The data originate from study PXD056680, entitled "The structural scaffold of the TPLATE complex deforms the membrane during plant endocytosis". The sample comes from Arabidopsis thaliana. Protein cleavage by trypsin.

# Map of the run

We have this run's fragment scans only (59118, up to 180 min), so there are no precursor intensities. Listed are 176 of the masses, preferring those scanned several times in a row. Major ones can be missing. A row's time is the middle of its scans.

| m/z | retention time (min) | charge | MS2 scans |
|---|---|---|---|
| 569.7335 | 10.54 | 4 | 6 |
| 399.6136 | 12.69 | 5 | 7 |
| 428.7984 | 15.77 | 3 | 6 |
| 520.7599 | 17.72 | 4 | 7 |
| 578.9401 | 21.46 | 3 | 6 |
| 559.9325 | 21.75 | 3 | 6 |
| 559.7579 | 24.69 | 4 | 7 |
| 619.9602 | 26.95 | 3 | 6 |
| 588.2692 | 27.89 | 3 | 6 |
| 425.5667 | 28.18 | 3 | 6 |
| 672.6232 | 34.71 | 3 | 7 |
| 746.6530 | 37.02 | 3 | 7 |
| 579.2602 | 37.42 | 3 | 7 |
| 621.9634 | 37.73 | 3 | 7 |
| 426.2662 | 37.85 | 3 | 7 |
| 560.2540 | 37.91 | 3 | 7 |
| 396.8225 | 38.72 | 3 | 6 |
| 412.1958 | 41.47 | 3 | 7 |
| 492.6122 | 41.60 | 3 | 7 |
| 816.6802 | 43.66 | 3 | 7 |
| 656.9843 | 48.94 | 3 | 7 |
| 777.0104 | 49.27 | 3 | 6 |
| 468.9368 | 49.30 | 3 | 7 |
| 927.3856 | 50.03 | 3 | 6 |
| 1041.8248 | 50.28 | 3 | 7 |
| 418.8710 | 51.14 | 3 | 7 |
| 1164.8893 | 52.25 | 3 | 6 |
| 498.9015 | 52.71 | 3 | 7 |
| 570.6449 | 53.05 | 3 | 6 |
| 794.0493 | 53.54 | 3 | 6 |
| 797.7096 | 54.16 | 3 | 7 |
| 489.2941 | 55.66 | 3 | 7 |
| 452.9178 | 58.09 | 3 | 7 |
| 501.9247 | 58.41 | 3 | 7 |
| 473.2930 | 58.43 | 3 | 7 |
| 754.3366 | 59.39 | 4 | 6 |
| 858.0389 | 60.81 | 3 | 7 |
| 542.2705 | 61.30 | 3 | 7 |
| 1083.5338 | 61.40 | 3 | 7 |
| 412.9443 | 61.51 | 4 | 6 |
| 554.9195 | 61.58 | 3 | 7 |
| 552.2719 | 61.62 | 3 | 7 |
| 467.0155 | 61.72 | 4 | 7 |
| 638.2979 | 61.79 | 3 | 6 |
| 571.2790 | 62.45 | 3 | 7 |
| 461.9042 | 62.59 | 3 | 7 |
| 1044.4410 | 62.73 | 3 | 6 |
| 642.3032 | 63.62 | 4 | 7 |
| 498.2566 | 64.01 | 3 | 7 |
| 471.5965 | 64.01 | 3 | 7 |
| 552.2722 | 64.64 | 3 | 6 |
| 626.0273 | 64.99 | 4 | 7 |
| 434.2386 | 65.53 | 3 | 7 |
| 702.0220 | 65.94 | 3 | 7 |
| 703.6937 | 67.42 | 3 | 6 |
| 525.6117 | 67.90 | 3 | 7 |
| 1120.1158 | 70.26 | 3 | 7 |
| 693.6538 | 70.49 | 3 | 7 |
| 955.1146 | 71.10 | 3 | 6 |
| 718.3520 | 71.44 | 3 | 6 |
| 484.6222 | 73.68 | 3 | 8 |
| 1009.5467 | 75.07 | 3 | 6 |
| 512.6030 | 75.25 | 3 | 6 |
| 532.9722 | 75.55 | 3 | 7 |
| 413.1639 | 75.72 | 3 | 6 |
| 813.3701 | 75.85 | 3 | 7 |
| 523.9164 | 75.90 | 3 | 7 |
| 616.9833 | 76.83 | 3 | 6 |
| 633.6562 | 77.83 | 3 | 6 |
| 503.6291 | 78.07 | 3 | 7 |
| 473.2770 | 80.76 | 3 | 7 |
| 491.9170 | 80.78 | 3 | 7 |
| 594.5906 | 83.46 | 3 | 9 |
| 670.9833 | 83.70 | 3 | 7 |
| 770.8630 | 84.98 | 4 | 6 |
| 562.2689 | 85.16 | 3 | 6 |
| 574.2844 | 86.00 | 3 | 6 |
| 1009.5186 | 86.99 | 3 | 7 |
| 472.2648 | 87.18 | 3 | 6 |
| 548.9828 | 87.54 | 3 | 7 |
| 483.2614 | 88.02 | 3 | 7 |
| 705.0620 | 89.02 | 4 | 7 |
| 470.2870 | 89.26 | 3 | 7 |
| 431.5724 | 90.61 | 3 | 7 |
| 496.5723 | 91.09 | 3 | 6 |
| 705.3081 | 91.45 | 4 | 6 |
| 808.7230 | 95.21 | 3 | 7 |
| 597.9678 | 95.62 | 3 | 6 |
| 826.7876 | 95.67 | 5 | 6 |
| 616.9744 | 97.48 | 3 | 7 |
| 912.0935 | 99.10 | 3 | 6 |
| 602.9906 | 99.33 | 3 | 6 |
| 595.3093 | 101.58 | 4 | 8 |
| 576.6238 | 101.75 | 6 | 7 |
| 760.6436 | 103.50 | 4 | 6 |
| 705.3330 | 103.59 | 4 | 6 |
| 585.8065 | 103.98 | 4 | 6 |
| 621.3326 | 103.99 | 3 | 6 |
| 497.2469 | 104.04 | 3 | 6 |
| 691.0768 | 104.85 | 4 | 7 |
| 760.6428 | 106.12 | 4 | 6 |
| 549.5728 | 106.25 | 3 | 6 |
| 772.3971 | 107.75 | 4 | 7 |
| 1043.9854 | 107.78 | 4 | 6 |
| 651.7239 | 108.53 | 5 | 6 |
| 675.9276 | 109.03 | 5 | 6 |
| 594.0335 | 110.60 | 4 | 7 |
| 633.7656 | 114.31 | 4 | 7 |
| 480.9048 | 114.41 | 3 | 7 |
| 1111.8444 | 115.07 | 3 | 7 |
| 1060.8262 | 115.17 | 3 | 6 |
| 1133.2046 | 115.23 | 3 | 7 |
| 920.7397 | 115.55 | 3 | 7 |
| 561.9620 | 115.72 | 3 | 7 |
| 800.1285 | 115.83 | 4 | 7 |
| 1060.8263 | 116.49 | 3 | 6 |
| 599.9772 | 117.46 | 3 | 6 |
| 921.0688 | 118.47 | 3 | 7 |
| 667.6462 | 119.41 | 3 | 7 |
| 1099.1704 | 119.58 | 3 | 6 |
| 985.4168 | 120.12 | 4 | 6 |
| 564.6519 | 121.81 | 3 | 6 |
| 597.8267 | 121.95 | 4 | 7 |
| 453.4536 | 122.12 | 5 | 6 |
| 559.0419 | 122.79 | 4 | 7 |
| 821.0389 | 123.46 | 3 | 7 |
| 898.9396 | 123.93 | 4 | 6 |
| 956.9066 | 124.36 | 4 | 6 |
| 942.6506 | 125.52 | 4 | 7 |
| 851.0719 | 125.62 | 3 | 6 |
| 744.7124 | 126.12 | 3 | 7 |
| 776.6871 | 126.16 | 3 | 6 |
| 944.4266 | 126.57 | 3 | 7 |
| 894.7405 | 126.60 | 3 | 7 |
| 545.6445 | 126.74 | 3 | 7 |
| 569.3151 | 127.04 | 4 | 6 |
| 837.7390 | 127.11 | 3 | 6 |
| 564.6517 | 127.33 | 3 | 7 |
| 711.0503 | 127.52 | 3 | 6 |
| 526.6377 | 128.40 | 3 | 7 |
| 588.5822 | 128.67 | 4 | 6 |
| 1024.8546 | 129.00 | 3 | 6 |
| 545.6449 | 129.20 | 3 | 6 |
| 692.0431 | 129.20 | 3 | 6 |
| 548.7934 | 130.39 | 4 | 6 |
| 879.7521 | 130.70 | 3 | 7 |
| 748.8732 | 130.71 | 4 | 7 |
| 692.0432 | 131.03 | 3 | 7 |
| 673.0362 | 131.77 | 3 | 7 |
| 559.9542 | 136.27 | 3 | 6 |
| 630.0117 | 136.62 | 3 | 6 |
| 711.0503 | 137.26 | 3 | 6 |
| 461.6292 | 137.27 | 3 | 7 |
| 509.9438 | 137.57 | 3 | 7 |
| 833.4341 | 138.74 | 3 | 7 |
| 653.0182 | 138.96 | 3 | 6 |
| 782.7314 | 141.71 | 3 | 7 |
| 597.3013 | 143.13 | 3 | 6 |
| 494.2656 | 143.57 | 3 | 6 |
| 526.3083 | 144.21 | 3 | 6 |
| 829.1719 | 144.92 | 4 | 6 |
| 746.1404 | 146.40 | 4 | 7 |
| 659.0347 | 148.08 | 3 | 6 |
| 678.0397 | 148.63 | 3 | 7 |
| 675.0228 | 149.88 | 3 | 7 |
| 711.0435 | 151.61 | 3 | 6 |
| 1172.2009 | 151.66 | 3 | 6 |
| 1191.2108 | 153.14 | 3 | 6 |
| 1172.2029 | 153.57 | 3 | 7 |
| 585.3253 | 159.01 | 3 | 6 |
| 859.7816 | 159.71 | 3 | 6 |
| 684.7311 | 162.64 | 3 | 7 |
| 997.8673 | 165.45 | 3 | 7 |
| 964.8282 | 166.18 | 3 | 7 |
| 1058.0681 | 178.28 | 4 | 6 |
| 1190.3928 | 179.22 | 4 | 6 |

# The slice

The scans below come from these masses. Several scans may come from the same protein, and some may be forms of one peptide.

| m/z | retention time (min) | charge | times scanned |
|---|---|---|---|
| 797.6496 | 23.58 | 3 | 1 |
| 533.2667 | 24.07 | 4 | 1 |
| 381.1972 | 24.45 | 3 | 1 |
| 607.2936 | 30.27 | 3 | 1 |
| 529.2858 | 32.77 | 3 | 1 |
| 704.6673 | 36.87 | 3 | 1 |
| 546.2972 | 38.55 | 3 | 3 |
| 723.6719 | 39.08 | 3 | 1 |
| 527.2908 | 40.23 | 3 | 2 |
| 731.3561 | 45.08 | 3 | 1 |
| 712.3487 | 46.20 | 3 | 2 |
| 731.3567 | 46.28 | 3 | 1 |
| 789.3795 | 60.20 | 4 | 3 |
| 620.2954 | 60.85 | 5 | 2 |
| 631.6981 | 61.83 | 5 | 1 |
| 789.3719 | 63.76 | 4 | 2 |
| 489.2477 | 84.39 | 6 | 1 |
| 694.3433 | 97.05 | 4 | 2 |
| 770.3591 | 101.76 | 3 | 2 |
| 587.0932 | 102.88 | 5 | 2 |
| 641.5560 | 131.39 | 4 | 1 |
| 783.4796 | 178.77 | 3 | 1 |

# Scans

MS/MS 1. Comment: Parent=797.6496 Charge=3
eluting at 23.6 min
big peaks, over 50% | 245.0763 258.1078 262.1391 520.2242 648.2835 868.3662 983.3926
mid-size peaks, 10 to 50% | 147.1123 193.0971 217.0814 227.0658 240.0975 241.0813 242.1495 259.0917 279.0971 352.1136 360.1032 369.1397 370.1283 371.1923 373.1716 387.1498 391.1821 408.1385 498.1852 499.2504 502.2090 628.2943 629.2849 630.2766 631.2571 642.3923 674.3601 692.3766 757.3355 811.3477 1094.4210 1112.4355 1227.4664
Matched peaks: [(147.1123, "y1 +K"), (262.1391, "y2 +D"), (391.1821, "y3 +E"), (520.2242, "y4 +E"), (648.2835, "y5 +Q"), (811.3477, "y6 +Y"), (868.3662, "y7 +G"), (983.3926, "y8 +D"), (1112.4355, "y9 +E"), (1227.4664, "y10 +D"), (242.1495, "b2 +LQ"), (371.1923, "b3 +E"), (499.2504, "b4 +Q"), (628.2943, "b5 +E"), (757.3355, "b6 +E"), (373.1716, "y3-18"), (502.2090, "y4-18"), (630.2766, "y5-18"), (631.2571, "y5-17"), (1094.4210, "y9-18"), (217.0814, "int. DE-28"), (227.0658, "int. DE-18"), (240.0975, "int. QE-18"), (241.0813, "int. EE-18"), (245.0763, "int. DE"), (258.1078, "int. QE"), (259.0917, "int. EE"), (279.0971, "int. YD"), (360.1032, "int. DED"), (369.1397, "int. EQE-18"), (387.1498, "int. EQE"), (408.1385, "int. EYD")]
Candidate: LQEQEEYDEDEDGYQEEDK [99%]
From: Uncharacterized protein (AXX17_At3g44550, A0A178V8C7)

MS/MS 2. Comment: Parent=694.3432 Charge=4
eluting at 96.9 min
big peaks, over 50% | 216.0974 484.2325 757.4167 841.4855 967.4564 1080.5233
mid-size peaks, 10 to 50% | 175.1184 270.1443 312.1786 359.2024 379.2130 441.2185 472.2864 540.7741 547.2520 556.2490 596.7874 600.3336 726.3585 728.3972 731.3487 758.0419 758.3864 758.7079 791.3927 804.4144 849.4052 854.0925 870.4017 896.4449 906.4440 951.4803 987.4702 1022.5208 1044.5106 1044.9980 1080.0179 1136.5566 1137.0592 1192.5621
Matched peaks: [(175.1184, "y1 +R"), (312.1786, "y2 +H"), (441.2185, "y3 +E"), (556.2490, "y4 +D"), (726.3585, "y6 +GI"), (870.4017, "y8 +GS"), (967.4564, "y9 +P"), (484.2325, "y9^2"), (1080.5233, "y10 +L"), (540.7741, "y10^2"), (849.4052, "y15^2"), (987.4702, "y17^2 +YI"), (1044.5106, "y18^2 +N"), (1080.0179, "y19^2 +A"), (1136.5566, "y20^2 +L"), (758.0419, "y20^3"), (216.0974, "b2 +TN"), (1044.9980, "b20-17^2"), (1137.0592, "y20^2 iso1")]
Candidate: TNSTVLANYIEDHHVLPGSGIDEHR [99%]
From: Uncharacterized protein (AXX17_At3g44550, A0A178V8C7)

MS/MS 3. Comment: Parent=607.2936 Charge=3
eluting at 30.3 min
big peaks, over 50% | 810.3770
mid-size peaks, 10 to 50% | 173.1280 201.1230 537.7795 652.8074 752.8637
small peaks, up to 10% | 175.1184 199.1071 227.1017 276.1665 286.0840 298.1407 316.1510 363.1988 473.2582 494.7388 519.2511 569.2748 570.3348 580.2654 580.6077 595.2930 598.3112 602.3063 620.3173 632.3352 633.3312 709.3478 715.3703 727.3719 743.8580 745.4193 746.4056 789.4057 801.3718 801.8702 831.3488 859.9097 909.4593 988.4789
Matched peaks: [(175.1184, "y1 +R"), (363.1988, "y3 +TS"), (789.4057, "y7"), (473.2582, "y8^2 +R"), (537.7795, "y9^2 +E"), (595.2930, "y10^2 +D"), (652.8074, "y11^2 +D"), (709.3478, "y12^2 +L"), (752.8637, "y13^2 +S"), (810.3770, "y14^2 +D"), (859.9097, "y15^2 +V"), (201.1230, "b2 +TV"), (316.1510, "b3 +D"), (743.8580, "y13-18^2"), (801.3718, "y14-18^2"), (801.8702, "y14-17^2"), (298.1407, "b3-18"), (173.1280, "a2")]
Candidate: TVDSLDDERPSIETSR [99%]
From: Uncharacterized protein (AXX17_At3g44550, A0A178V8C7)

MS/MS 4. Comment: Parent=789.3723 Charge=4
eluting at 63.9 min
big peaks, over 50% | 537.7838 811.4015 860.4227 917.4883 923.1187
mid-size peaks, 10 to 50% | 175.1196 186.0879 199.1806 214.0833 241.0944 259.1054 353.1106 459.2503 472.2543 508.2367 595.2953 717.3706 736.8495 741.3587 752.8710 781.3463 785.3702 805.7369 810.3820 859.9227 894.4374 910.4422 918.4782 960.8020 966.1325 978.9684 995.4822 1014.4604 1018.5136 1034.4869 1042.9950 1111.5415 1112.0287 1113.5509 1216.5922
Compared with scan 3, this peptide measures about 1334.60 Da heavier. The peaks in common include scan 3's y1, y9^2, y10^2, y13^2, y14^2 and y15^2.
Matched peaks: [(175.1196, "y1 +R"), (537.7838, "y9^2"), (595.2953, "y10^2 +D"), (752.8710, "y13^2 +SLD"), (810.3820, "y14^2 +D"), (859.9227, "y15^2 +V"), (910.4422, "y16^2 +T"), (978.9684, "y17^2 +H"), (1042.9950, "y18^2 +Q"), (1111.5415, "y19^2 +H"), (741.3587, "y19^3"), (1216.5922, "y21^2 +PL"), (811.4015, "y21^3"), (860.4227, "y22^3 +F"), (923.1187, "y24^3 +ST"), (966.1325, "y25^3 +E"), (259.1054, "b2 +(+57.02)-NS"), (1034.4869, "y18-17^2"), (241.0944, "b2-18")]
Candidate: (+57.02)-NSESTFPLHQHTVDSLDDERPSIETSR [55%]; something unlisted [45%]
From: Uncharacterized protein (AXX17_At3g44550, A0A178V8C7), if the peptide is right

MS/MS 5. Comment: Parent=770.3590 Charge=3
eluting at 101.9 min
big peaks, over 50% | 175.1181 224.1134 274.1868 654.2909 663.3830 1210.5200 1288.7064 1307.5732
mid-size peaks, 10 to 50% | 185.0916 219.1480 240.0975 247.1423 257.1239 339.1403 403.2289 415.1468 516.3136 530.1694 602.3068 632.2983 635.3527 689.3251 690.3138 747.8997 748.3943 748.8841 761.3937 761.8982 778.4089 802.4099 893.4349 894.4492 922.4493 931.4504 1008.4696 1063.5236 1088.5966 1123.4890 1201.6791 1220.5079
Matched peaks: [(175.1181, "y1 +R"), (274.1868, "y2 +V"), (403.2289, "y3 +E"), (516.3136, "y4 +I"), (663.3830, "y5 +F"), (778.4089, "y6 +D"), (893.4349, "y7 +D"), (1008.4696, "y8 +D"), (1123.4890, "y9 +D"), (1210.5200, "y10 +S"), (1307.5732, "y11 +P"), (654.2909, "y11^2"), (247.1423, "b2 +VF"), (632.2983, "b5 +EQQ"), (689.3251, "b6 +G"), (802.4099, "b7 +I"), (931.4504, "b8 +E"), (219.1480, "a2"), (185.0916, "int. PS"), (257.1239, "int. QQ"), (415.1468, "int. PSDD"), (530.1694, "int. PSDDD")]
Candidate: VFEQQGIEAPSDDDDFIEVR [99%]
From: Uncharacterized protein (AXX17_At3g44550, A0A178V8C7)

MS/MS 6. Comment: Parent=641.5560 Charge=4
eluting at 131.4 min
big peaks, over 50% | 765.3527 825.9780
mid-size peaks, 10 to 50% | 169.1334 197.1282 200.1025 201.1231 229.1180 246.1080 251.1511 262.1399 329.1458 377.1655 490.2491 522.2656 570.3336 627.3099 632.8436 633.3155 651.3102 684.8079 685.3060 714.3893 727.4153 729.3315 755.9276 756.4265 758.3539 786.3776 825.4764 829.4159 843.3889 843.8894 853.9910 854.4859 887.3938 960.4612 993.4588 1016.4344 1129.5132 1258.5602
Matched peaks: [(262.1399, "y2 +DK"), (377.1655, "y3 +D"), (490.2491, "y4 +L"), (627.3099, "y5 +H"), (758.3539, "y6 +M"), (887.3938, "y7 +E"), (1016.4344, "y8 +E"), (1129.5132, "y9 +L"), (1258.5602, "y10 +E"), (729.3315, "y12^2 +AQ"), (843.3889, "y14^2 +DL"), (251.1511, "b2 +IH"), (522.2656, "b5 +GVD"), (651.3102, "b6 +E"), (765.3527, "b7 +N"), (993.4588, "b9 +ID"), (684.8079, "y11-18^2"), (685.3060, "y11-17^2"), (200.1025, "int. AQ"), (201.1231, "int. ID-28"), (229.1180, "int. ID"), (329.1458, "int. AQE"), (843.8894, "y14^2 iso1")]
Candidate: IHGVDENIDLAQELEEMHLDDK [99%]
From: Uncharacterized protein (AXX17_At3g44550, A0A178V8C7)

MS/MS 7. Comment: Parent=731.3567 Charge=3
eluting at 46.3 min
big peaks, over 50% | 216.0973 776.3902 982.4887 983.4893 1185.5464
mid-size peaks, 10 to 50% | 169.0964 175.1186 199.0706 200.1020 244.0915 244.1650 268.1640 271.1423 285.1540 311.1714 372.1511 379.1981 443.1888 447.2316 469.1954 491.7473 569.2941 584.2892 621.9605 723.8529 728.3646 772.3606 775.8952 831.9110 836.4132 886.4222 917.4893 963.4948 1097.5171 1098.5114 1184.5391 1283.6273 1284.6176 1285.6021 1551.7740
Matched peaks: [(175.1186, "y1 +R"), (447.2316, "y4 +NAS"), (584.2892, "y5 +H"), (982.4887, "y9"), (491.7473, "y9^2"), (1097.5171, "y10 +D"), (1184.5391, "y11 +S"), (1283.6273, "y12 +V"), (775.8952, "y15^2 +PAV"), (244.0915, "b2 +(+57.02)-GE"), (372.1511, "b3 +Q"), (443.1888, "b4 +A"), (216.0973, "a2"), (268.1640, "int. PAV"), (271.1423, "int. QAA"), (569.2941, "int. PAVVSD"), (983.4893, "y9 iso1"), (1098.5114, "y10 iso1")]
Candidate: (+57.02)-GEQAAQPAVVSDPLGMHNASR [70%]; something unlisted [30%]
From: Uncharacterized protein (AXX17_At3g44550, A0A178V8C7), if the peptide is right

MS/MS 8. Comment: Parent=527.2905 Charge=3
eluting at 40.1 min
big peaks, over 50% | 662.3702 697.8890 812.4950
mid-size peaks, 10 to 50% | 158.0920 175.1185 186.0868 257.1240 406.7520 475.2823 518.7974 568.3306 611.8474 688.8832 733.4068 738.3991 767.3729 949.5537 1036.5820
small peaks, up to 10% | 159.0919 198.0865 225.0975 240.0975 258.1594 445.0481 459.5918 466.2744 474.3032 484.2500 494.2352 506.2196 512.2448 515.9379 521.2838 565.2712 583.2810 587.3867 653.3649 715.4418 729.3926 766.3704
Matched peaks: [(175.1185, "y1 +R"), (474.3032, "y4 +SVL"), (587.3867, "y5 +L"), (715.4418, "y6 +Q"), (812.4950, "y7 +P"), (406.7520, "y7^2"), (949.5537, "y8 +H"), (475.2823, "y8^2"), (1036.5820, "y9 +S"), (518.7974, "y9^2"), (568.3306, "y10^2 +V"), (611.8474, "y11^2 +S"), (662.3702, "y12^2 +T"), (697.8890, "y13^2 +A"), (733.4068, "y14^2 +A"), (186.0868, "b2 +NA"), (257.1240, "b3 +A"), (466.2744, "y8-18^2"), (653.3649, "y12-18^2"), (688.8832, "y13-18^2"), (240.0975, "b3-17"), (158.0920, "a2"), (521.2838, "precursor-18^3"), (225.0975, "int. SH")]
Candidate: NAATSVSHPQLSVLR [99%]
From: Uncharacterized protein (AXX17_At3g44550, A0A178V8C7)

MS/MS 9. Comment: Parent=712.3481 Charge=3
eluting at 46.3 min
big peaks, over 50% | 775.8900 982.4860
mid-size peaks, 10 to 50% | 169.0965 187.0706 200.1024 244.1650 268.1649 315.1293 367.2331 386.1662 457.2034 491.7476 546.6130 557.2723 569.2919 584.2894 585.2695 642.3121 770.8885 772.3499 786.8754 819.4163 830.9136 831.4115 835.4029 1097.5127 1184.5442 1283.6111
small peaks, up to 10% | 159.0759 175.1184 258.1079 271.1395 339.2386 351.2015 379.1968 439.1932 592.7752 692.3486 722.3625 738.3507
Matched peaks: [(175.1184, "y1 +R"), (584.2894, "y5"), (772.3499, "y7 +GM"), (982.4860, "y9 +PL"), (491.7476, "y9^2"), (1097.5127, "y10 +D"), (1184.5442, "y11 +S"), (592.7752, "y11^2"), (1283.6111, "y12 +V"), (642.3121, "y12^2"), (775.8900, "y15^2 +PAV"), (187.0706, "b2 +GE"), (315.1293, "b3 +Q"), (386.1662, "b4 +A"), (457.2034, "b5 +A"), (830.9136, "y16-18^2"), (831.4115, "y16-17^2"), (439.1932, "b5-18"), (159.0759, "a2"), (169.0965, "int. PA"), (200.1024, "int. QA"), (258.1079, "int. EQ"), (268.1649, "int. PAV"), (271.1395, "int. QAA"), (367.2331, "int. PAVV"), (569.2919, "int. PAVVSD")]
Candidate: GEQAAQPAVVSDPLGMHNASR [99%]
From: Uncharacterized protein (AXX17_At3g44550, A0A178V8C7)

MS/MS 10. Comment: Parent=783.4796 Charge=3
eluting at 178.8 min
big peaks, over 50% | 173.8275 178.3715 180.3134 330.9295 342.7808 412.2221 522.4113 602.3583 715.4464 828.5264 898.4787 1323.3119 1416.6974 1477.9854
Matched peaks: [(602.3583, "y5"), (715.4464, "y6 +I"), (828.5264, "y7 +L"), (898.4787, "b8")]
Candidate: EQSLVDLLIPSLVLLISVLQR [60%]; something unlisted [40%]
From: Protein virilizer homolog (VIR, F4J8G7), if the peptide is right

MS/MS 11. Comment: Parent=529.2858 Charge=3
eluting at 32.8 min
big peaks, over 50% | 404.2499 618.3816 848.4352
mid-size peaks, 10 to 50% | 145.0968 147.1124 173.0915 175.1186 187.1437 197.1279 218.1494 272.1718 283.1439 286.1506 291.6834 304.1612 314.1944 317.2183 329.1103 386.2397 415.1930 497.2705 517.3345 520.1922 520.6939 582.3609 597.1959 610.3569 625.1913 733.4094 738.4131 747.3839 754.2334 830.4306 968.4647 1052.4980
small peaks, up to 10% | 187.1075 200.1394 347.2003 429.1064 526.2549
Matched peaks: [(147.1124, "y1 +K"), (317.2183, "y3 +AV"), (404.2499, "y4 +S"), (517.3345, "y5 +L"), (618.3816, "y6 +T"), (968.4647, "b9"), (386.2397, "y4-18"), (1052.4980, "b10-17")]
Candidate: ENSGLQPIETLSAVK [90%]
From: T-complex protein 1 subunit epsilon (CCT5, O04450)

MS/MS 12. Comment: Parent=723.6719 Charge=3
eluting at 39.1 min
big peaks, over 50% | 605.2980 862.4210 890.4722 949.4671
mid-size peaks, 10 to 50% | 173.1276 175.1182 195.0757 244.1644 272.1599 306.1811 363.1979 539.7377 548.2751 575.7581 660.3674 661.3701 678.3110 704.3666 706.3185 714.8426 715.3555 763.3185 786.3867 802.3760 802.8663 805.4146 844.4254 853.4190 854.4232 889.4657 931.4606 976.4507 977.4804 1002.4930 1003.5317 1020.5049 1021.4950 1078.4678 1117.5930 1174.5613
Matched peaks: [(175.1182, "y1 +R"), (363.1979, "y3 +TS"), (548.2751, "y5 +GQ"), (605.2980, "y6 +G"), (704.3666, "y7 +V"), (805.4146, "y8 +T"), (949.4671, "y10 +SG"), (1020.5049, "y11 +A"), (678.3110, "b6"), (1078.4678, "b10"), (844.4254, "y9-18"), (931.4606, "y10-18"), (1002.4930, "y11-18"), (306.1811, "a2")]
Candidate: (+57.02)-IYGGTELDDGAASGTVGGQTSR [65%]; IYGGTE(+57.02)LDDGAASGTVGGQTSR [5%]; something unlisted [30%]
These differ only in where the modification sits.
From: Uncharacterized protein (AXX17_At3g44550, A0A178V8C7), if the peptide is right

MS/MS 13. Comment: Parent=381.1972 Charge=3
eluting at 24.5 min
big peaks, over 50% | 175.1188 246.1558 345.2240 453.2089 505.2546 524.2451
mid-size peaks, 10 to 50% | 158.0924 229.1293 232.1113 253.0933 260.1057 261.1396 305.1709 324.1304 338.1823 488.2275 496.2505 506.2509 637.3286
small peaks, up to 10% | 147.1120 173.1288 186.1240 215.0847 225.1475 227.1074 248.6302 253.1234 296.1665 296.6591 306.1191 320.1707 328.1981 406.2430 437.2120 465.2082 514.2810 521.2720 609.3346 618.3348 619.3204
Matched peaks: [(175.1188, "y1 +R"), (246.1558, "y2 +A"), (345.2240, "y3 +V"), (505.2546, "y4 +C(+57.02)"), (618.3348, "y5 +L"), (338.1823, "b3 +SIH"), (453.2089, "b4 +D"), (227.1074, "b4^2"), (524.2451, "b5 +A"), (637.3286, "b6 +L"), (158.0924, "y1-17"), (229.1293, "y2-17"), (328.1981, "y3-17"), (488.2275, "y4-17"), (320.1707, "b3-18"), (619.3204, "b6-18"), (173.1288, "a2"), (496.2505, "a5"), (609.3346, "a6"), (232.1113, "int. C(+57.02)V-28"), (253.0933, "int. HD"), (260.1057, "int. C(+57.02)V"), (324.1304, "int. HDA"), (437.2120, "int. IHDA")]
Candidate: SIHDALC(+57.02)VAR [99%]
From: T-complex protein 1 subunit epsilon (CCT5, O04450)

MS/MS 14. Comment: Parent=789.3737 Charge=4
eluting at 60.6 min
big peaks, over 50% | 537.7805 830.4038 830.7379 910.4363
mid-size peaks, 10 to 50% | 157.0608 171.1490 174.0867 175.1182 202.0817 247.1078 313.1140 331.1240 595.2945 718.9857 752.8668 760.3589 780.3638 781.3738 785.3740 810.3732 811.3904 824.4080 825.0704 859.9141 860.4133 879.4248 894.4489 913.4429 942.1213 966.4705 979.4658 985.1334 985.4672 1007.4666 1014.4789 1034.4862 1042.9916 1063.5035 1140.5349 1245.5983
Against scan 3, the neutral mass is about 1334.61 Da heavier. Shared peaks include that scan's y1, y9^2, y10^2, y13^2, y14^2 and y15^2.
Matched peaks: [(175.1182, "y1 +R"), (537.7805, "y9^2"), (595.2945, "y10^2 +D"), (752.8668, "y13^2 +SLD"), (810.3732, "y14^2 +D"), (859.9141, "y15^2 +V"), (910.4363, "y16^2 +T"), (1042.9916, "y18^2 +QH"), (760.3589, "y19^3 +H(+57.02)"), (830.4038, "y21^3 +PL"), (879.4248, "y22^3 +F"), (942.1213, "y24^3 +ST"), (985.1334, "y25^3 +E"), (202.0817, "b2 +NS"), (331.1240, "b3 +E"), (1034.4862, "y18-17^2"), (313.1140, "b3-18"), (174.0867, "a2"), (830.7379, "y21^3 iso1"), (860.4133, "y15^2 iso1"), (985.4672, "y25^3 iso1")]
Candidate: NSESTFPLH(+57.02)QHTVDSLDDERPSIETSR [55%]; NSESTFPLHQH(+57.02)TVDSLDDERPSIETSR [15%]; something unlisted [30%]
These differ only in where the modification sits.
From: Uncharacterized protein (AXX17_At3g44550, A0A178V8C7), if the peptide is right

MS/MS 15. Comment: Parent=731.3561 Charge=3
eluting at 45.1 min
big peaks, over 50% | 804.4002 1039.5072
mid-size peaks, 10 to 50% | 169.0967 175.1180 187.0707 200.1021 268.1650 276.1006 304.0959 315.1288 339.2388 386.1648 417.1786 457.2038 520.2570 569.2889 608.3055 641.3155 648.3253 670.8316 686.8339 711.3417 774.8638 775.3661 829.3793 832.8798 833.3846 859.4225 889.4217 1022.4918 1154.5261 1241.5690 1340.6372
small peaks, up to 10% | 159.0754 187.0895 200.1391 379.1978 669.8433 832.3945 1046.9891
Compared with scan 9, the neutral mass is about 57.02 Da heavier. The peaks in common include that scan's b2, b3, b4, b5 and y1. Moved by the same mass, divided by the ion's charge: that scan's y5 to 641.3155, y7 to 829.3793, y9 to 1039.5072, y9^2 to 520.2570, y10 to 1154.5261.
Matched peaks: [(175.1180, "y1 +R"), (641.3155, "y5"), (829.3793, "y7 +GM"), (1039.5072, "y9 +PL"), (520.2570, "y9^2"), (1154.5261, "y10 +D"), (1241.5690, "y11 +S"), (1340.6372, "y12 +V"), (804.4002, "y15^2 +PAV"), (187.0707, "b2 +GE"), (315.1288, "b3 +Q"), (386.1648, "b4 +A"), (457.2038, "b5 +A"), (1022.4918, "y9-17"), (711.3417, "y13-18^2"), (859.4225, "y16-18^2"), (159.0754, "a2"), (169.0967, "int. PA"), (200.1021, "int. QA"), (268.1650, "int. PAV"), (569.2889, "int. PAVVSD")]
Candidate: GEQAAQPAVVSDPLGMH(+57.02)NASR [70%]; something unlisted [30%]
From: Uncharacterized protein (AXX17_At3g44550, A0A178V8C7), if the peptide is right

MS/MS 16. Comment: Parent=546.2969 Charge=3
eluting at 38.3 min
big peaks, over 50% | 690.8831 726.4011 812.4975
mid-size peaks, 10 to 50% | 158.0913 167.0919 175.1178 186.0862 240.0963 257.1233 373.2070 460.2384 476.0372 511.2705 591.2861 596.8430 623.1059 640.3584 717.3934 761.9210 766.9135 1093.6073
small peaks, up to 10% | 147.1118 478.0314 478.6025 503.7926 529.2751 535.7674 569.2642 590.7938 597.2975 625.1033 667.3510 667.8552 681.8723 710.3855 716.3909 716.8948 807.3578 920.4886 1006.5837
Relative to scan 8, this peptide measures about 57.02 Da heavier. Shared peaks include scan 8's b2, b3, y1 and y7. Shifted by that mass, divided by the ion's charge: scan 8's y8 to 1006.5837, y8^2 to 503.7926, y9 to 1093.6073, y10^2 to 596.8430, y11^2 to 640.3584.
Matched peaks: [(175.1178, "y1 +R"), (812.4975, "y7"), (1006.5837, "y8 +H(+57.02)"), (503.7926, "y8^2"), (1093.6073, "y9 +S"), (596.8430, "y10^2 +V"), (640.3584, "y11^2 +S"), (690.8831, "y12^2 +T"), (726.4011, "y13^2 +A"), (761.9210, "y14^2 +A"), (186.0862, "b2 +NA"), (257.1233, "b3 +A"), (681.8723, "y12-18^2"), (717.3934, "y13-18^2"), (240.0963, "b3-17"), (158.0913, "a2")]
Candidate: NAATSVSH(+57.02)PQLSVLR [75%]; something unlisted [25%]
From: Uncharacterized protein (AXX17_At3g44550, A0A178V8C7), if the peptide is right

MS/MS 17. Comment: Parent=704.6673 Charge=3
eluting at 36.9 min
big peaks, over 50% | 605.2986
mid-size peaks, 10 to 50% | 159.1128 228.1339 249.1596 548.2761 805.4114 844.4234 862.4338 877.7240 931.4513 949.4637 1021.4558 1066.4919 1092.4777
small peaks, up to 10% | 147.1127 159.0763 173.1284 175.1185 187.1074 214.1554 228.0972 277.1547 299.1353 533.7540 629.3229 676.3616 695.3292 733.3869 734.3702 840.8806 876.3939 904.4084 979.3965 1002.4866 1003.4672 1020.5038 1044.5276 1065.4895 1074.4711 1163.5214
Matched peaks: [(175.1185, "y1 +R"), (548.2761, "y5"), (605.2986, "y6 +G"), (805.4114, "y8 +TV"), (862.4338, "y9 +G"), (949.4637, "y10 +S"), (1020.5038, "y11 +A"), (277.1547, "b2 +IY"), (734.3702, "b7"), (1021.4558, "b10 +DDG"), (1092.4777, "b11 +A"), (1163.5214, "b12 +A"), (844.4234, "y9-18"), (931.4513, "y10-18"), (1002.4866, "y11-18"), (1003.4672, "y11-17"), (1074.4711, "b11-18"), (249.1596, "a2"), (159.0763, "int. GT")]
Candidate: IYGGTELDDGAASGTVGGQTSR [90%]
From: Uncharacterized protein (AXX17_At3g44550, A0A178V8C7)

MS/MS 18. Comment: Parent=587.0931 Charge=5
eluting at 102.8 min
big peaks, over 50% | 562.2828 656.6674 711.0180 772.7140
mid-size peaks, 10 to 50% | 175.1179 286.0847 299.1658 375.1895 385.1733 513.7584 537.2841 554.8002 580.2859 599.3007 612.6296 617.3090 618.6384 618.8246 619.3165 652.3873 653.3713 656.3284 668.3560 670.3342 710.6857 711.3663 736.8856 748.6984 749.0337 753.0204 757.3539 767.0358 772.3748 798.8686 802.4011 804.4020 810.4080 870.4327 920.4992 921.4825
Matched peaks: [(175.1179, "y1 +R"), (299.1658, "y4^2 +EHR"), (513.7584, "y9^2"), (562.2828, "y10^2 +P"), (375.1895, "y10^3"), (618.8246, "y11^2 +L"), (668.3560, "y12^2 +V"), (736.8856, "y13^2 +H"), (537.2841, "y14^3 +H"), (618.6384, "y16^3 +ED"), (656.3284, "y17^3 +I"), (710.6857, "y18^3 +Y"), (748.6984, "y19^3 +N"), (772.3748, "y20^3 +A"), (617.3090, "b6"), (802.4011, "b8 +AN"), (798.8686, "b14^2"), (580.2859, "y4-17"), (599.3007, "b6-18"), (670.3342, "b7-18"), (656.6674, "y17^3 iso1"), (711.0180, "y18^3 iso1"), (749.0337, "y19^3 iso1"), (772.7140, "y20^3 iso1")]
Candidate: TN(+0.98)STVLANYIEDHHVLPGSGIDEHRR [75%]; TNSTVLAN(+0.98)YIEDHHVLPGSGIDEHRR [20%]
These differ only in where the modification sits.
From: Uncharacterized protein (AXX17_At3g44550, A0A178V8C7)

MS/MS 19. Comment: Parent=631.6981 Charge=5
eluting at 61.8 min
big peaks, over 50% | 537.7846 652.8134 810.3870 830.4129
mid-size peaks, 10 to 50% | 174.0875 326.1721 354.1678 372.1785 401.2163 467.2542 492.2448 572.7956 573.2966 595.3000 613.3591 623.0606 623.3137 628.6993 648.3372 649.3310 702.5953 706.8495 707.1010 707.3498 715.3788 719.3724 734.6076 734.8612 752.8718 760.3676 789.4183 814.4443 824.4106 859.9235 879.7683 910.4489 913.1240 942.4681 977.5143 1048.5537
Matched peaks: [(492.2448, "y4"), (789.4183, "y7 +PSI"), (537.7846, "y9^2 +ER"), (595.3000, "y10^2 +D"), (652.8134, "y11^2 +D"), (752.8718, "y13^2 +SL"), (810.3870, "y14^2 +D"), (859.9235, "y15^2 +V"), (910.4489, "y16^2 +T"), (760.3676, "y19^3 +HQH(+57.02)"), (830.4129, "y21^3 +PL"), (913.1240, "y23^3 +TF"), (174.0875, "a2"), (573.2966, "int. LHQH(+57.02)")]
Candidate: NSESTFPLHQH(+57.02)TVDSLDDERPSIETSR [15%]; NSESTFPLH(+57.02)QHTVDSLDDERPSIETSR [15%]; (+57.02)-NSESTFPLHQHTVDSLDDERPSIETSR [10%]; something unlisted [60%]
These differ only in where the modification sits.
From: Uncharacterized protein (AXX17_At3g44550, A0A178V8C7), if the peptide is right

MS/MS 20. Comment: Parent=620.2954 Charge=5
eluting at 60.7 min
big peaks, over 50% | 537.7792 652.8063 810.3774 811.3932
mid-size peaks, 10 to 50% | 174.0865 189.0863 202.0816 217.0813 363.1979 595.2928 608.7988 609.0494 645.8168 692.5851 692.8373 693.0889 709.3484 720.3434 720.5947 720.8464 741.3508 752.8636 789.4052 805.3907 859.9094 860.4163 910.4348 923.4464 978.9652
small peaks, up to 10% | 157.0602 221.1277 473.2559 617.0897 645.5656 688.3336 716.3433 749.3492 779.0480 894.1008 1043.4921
Relative to scan 3, the neutral mass is about 1277.58 Da heavier. Shared peaks include that scan's y8^2, y9^2, y10^2, y11^2, y12^2, y13^2, y14^2 and y15^2.
Matched peaks: [(363.1979, "y3 +TSR"), (789.4052, "y7"), (473.2559, "y8^2 +R"), (537.7792, "y9^2 +E"), (595.2928, "y10^2 +D"), (652.8063, "y11^2 +D"), (709.3484, "y12^2 +L"), (752.8636, "y13^2 +S"), (810.3774, "y14^2 +D"), (859.9094, "y15^2 +V"), (910.4348, "y16^2 +T"), (978.9652, "y17^2 +H"), (741.3508, "y19^3 +HQ"), (779.0480, "y20^3 +L"), (811.3932, "y21^3 +P"), (860.4163, "y22^3 +F"), (894.1008, "y23^3 +T"), (202.0816, "b2 +NS"), (174.0865, "a2"), (189.0863, "int. ST"), (217.0813, "int. SE")]
Candidate: NSESTFPLHQHTVDSLDDERPSIETSR [99%]
From: Uncharacterized protein (AXX17_At3g44550, A0A178V8C7)

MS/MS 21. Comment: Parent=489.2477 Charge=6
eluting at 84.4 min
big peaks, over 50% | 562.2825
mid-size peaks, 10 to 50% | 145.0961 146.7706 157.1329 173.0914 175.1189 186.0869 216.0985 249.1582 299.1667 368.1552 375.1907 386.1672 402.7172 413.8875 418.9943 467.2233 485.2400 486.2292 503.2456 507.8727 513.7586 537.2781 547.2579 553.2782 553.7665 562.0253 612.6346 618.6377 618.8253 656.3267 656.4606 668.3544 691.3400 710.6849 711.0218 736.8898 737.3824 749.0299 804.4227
Compared with scan 2, this peptide measures about 156.10 Da heavier. Recurring here: scan 2's b2 and y1. Shifted by that mass, divided by the ion's charge: that scan's y9^2 to 562.2825 (y10^2 here), y10^2 to 618.8253 (y11^2 here).
Matched peaks: [(175.1189, "y1 +R"), (299.1667, "y4^2 +EHR"), (485.2400, "y8^2"), (513.7586, "y9^2 +G"), (562.2825, "y10^2 +P"), (375.1907, "y10^3"), (618.8253, "y11^2 +L"), (668.3544, "y12^2 +V"), (736.8898, "y13^2 +H"), (537.2781, "y14^3 +H"), (618.6377, "y16^3 +ED"), (656.3267, "y17^3 +I"), (710.6849, "y18^3 +Y"), (216.0985, "b2 +TN"), (503.2456, "b5 +STV"), (553.2782, "y10-18^2"), (553.7665, "y10-17^2"), (386.1672, "b4-18"), (186.0869, "int. AN"), (711.0218, "y18^3 iso1")]
Candidate: TNSTVLANYIEDHHVLPGSGIDEHRR [99%]
From: Uncharacterized protein (AXX17_At3g44550, A0A178V8C7)

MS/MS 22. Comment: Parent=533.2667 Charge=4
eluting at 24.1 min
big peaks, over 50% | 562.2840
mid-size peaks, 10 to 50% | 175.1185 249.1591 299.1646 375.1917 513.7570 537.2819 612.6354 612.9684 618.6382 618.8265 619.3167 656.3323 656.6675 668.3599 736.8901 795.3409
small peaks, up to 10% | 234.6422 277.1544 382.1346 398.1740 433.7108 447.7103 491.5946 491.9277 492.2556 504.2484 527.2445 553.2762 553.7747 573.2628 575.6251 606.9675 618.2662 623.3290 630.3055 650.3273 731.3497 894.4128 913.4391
Relative to scan 21, this peptide measures about 800.40 Da lighter. The peaks in common include scan 21's y10^2, y10^3, y11^2, y12^2, y13^2, y14^3, y16^3 and y17^3.
Matched peaks: [(175.1185, "y1 +R"), (234.6422, "y3^2 +HR"), (299.1646, "y4^2 +E"), (513.7570, "y9^2"), (562.2840, "y10^2 +P"), (375.1917, "y10^3"), (618.8265, "y11^2 +L"), (668.3599, "y12^2 +V"), (736.8901, "y13^2 +H"), (491.5946, "y13^3"), (537.2819, "y14^3 +H"), (575.6251, "y15^3 +D"), (618.6382, "y16^3 +E"), (656.3323, "y17^3 +I"), (277.1544, "b2 +YI"), (795.3409, "b6"), (398.1740, "b6^2"), (894.4128, "b7 +V"), (447.7103, "b7^2"), (504.2484, "b8^2 +L"), (553.2762, "y10-18^2"), (553.7747, "y10-17^2"), (249.1591, "a2"), (382.1346, "int. EDH"), (527.2445, "int. PGSGID"), (491.9277, "y13^3 iso1"), (656.6675, "y17^3 iso1")]
Candidate: YIEDHHVLPGSGIDEHRR [99%]
From: Uncharacterized protein (AXX17_At3g44550, A0A178V8C7)

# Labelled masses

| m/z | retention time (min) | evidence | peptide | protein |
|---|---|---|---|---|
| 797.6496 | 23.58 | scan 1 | LQEQEEYDEDEDGYQEEDK | Uncharacterized protein (A0A178V8C7) |
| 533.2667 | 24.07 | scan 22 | YIEDHHVLPGSGIDEHRR | Uncharacterized protein (A0A178V8C7) |
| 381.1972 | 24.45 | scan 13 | SIHDALC(+57.02)VAR | CCT5 |
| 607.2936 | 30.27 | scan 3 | TVDSLDDERPSIETSR | Uncharacterized protein (A0A178V8C7) |
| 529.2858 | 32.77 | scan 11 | ENSGLQPIETLSAVK | CCT5 |
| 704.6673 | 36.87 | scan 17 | IYGGTELDDGAASGTVGGQTSR | Uncharacterized protein (A0A178V8C7) |
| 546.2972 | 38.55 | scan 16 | NAATSVSH(+57.02)PQLSVLR (uncertain) | Uncharacterized protein (A0A178V8C7), if the peptide is right |
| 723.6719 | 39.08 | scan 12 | (+57.02)-IYGGTELDDGAASGTVGGQTSR (uncertain) | Uncharacterized protein (A0A178V8C7), if the peptide is right |
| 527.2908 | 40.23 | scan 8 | NAATSVSHPQLSVLR | Uncharacterized protein (A0A178V8C7) |
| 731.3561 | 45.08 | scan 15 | GEQAAQPAVVSDPLGMH(+57.02)NASR (uncertain) | Uncharacterized protein (A0A178V8C7), if the peptide is right |
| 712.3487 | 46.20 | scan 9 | GEQAAQPAVVSDPLGMHNASR | Uncharacterized protein (A0A178V8C7) |
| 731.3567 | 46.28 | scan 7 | (+57.02)-GEQAAQPAVVSDPLGMHNASR (uncertain) | Uncharacterized protein (A0A178V8C7), if the peptide is right |
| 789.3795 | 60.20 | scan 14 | NSESTFPLH(+57.02)QHTVDSLDDERPSIETSR (uncertain) | Uncharacterized protein (A0A178V8C7), if the peptide is right |
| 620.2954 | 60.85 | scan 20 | NSESTFPLHQHTVDSLDDERPSIETSR | Uncharacterized protein (A0A178V8C7) |
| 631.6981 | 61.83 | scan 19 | NSESTFPLHQH(+57.02)TVDSLDDERPSIETSR (only a guess) | Uncharacterized protein (A0A178V8C7), if the peptide is right |
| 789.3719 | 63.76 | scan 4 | (+57.02)-NSESTFPLHQHTVDSLDDERPSIETSR (uncertain) | Uncharacterized protein (A0A178V8C7), if the peptide is right |
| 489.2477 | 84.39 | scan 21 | TNSTVLANYIEDHHVLPGSGIDEHRR | Uncharacterized protein (A0A178V8C7) |
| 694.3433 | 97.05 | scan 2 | TNSTVLANYIEDHHVLPGSGIDEHR | Uncharacterized protein (A0A178V8C7) |
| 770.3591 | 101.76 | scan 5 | VFEQQGIEAPSDDDDFIEVR | Uncharacterized protein (A0A178V8C7) |
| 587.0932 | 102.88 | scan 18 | TN(+0.98)STVLANYIEDHHVLPGSGIDEHRR (site uncertain) | Uncharacterized protein (A0A178V8C7) |
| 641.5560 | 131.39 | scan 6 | IHGVDENIDLAQELEEMHLDDK | Uncharacterized protein (A0A178V8C7) |
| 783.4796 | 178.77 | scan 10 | EQSLVDLLIPSLVLLISVLQR (uncertain) | VIR, if the peptide is right |

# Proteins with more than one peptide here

- Scans 1, 2, 3, 5, 6, 8, 9, 17, 18, 20, 21 and 22: 11 peptides of Uncharacterized protein (AXX17_At3g44550, A0A178V8C7). These scans cover residues 868-893, 986-1026, 1053-1100, 1281-1295, 1500-1519 and 1802-1823 of its 2221 residues. Scans 4, 7, 12, 14, 15, 16 and 19 may belong here too.
- Scans 11 and 13: 2 peptides of T-complex protein 1 subunit epsilon (CCT5, O04450). These scans cover residues 397-406 and 460-474 of its 535 residues.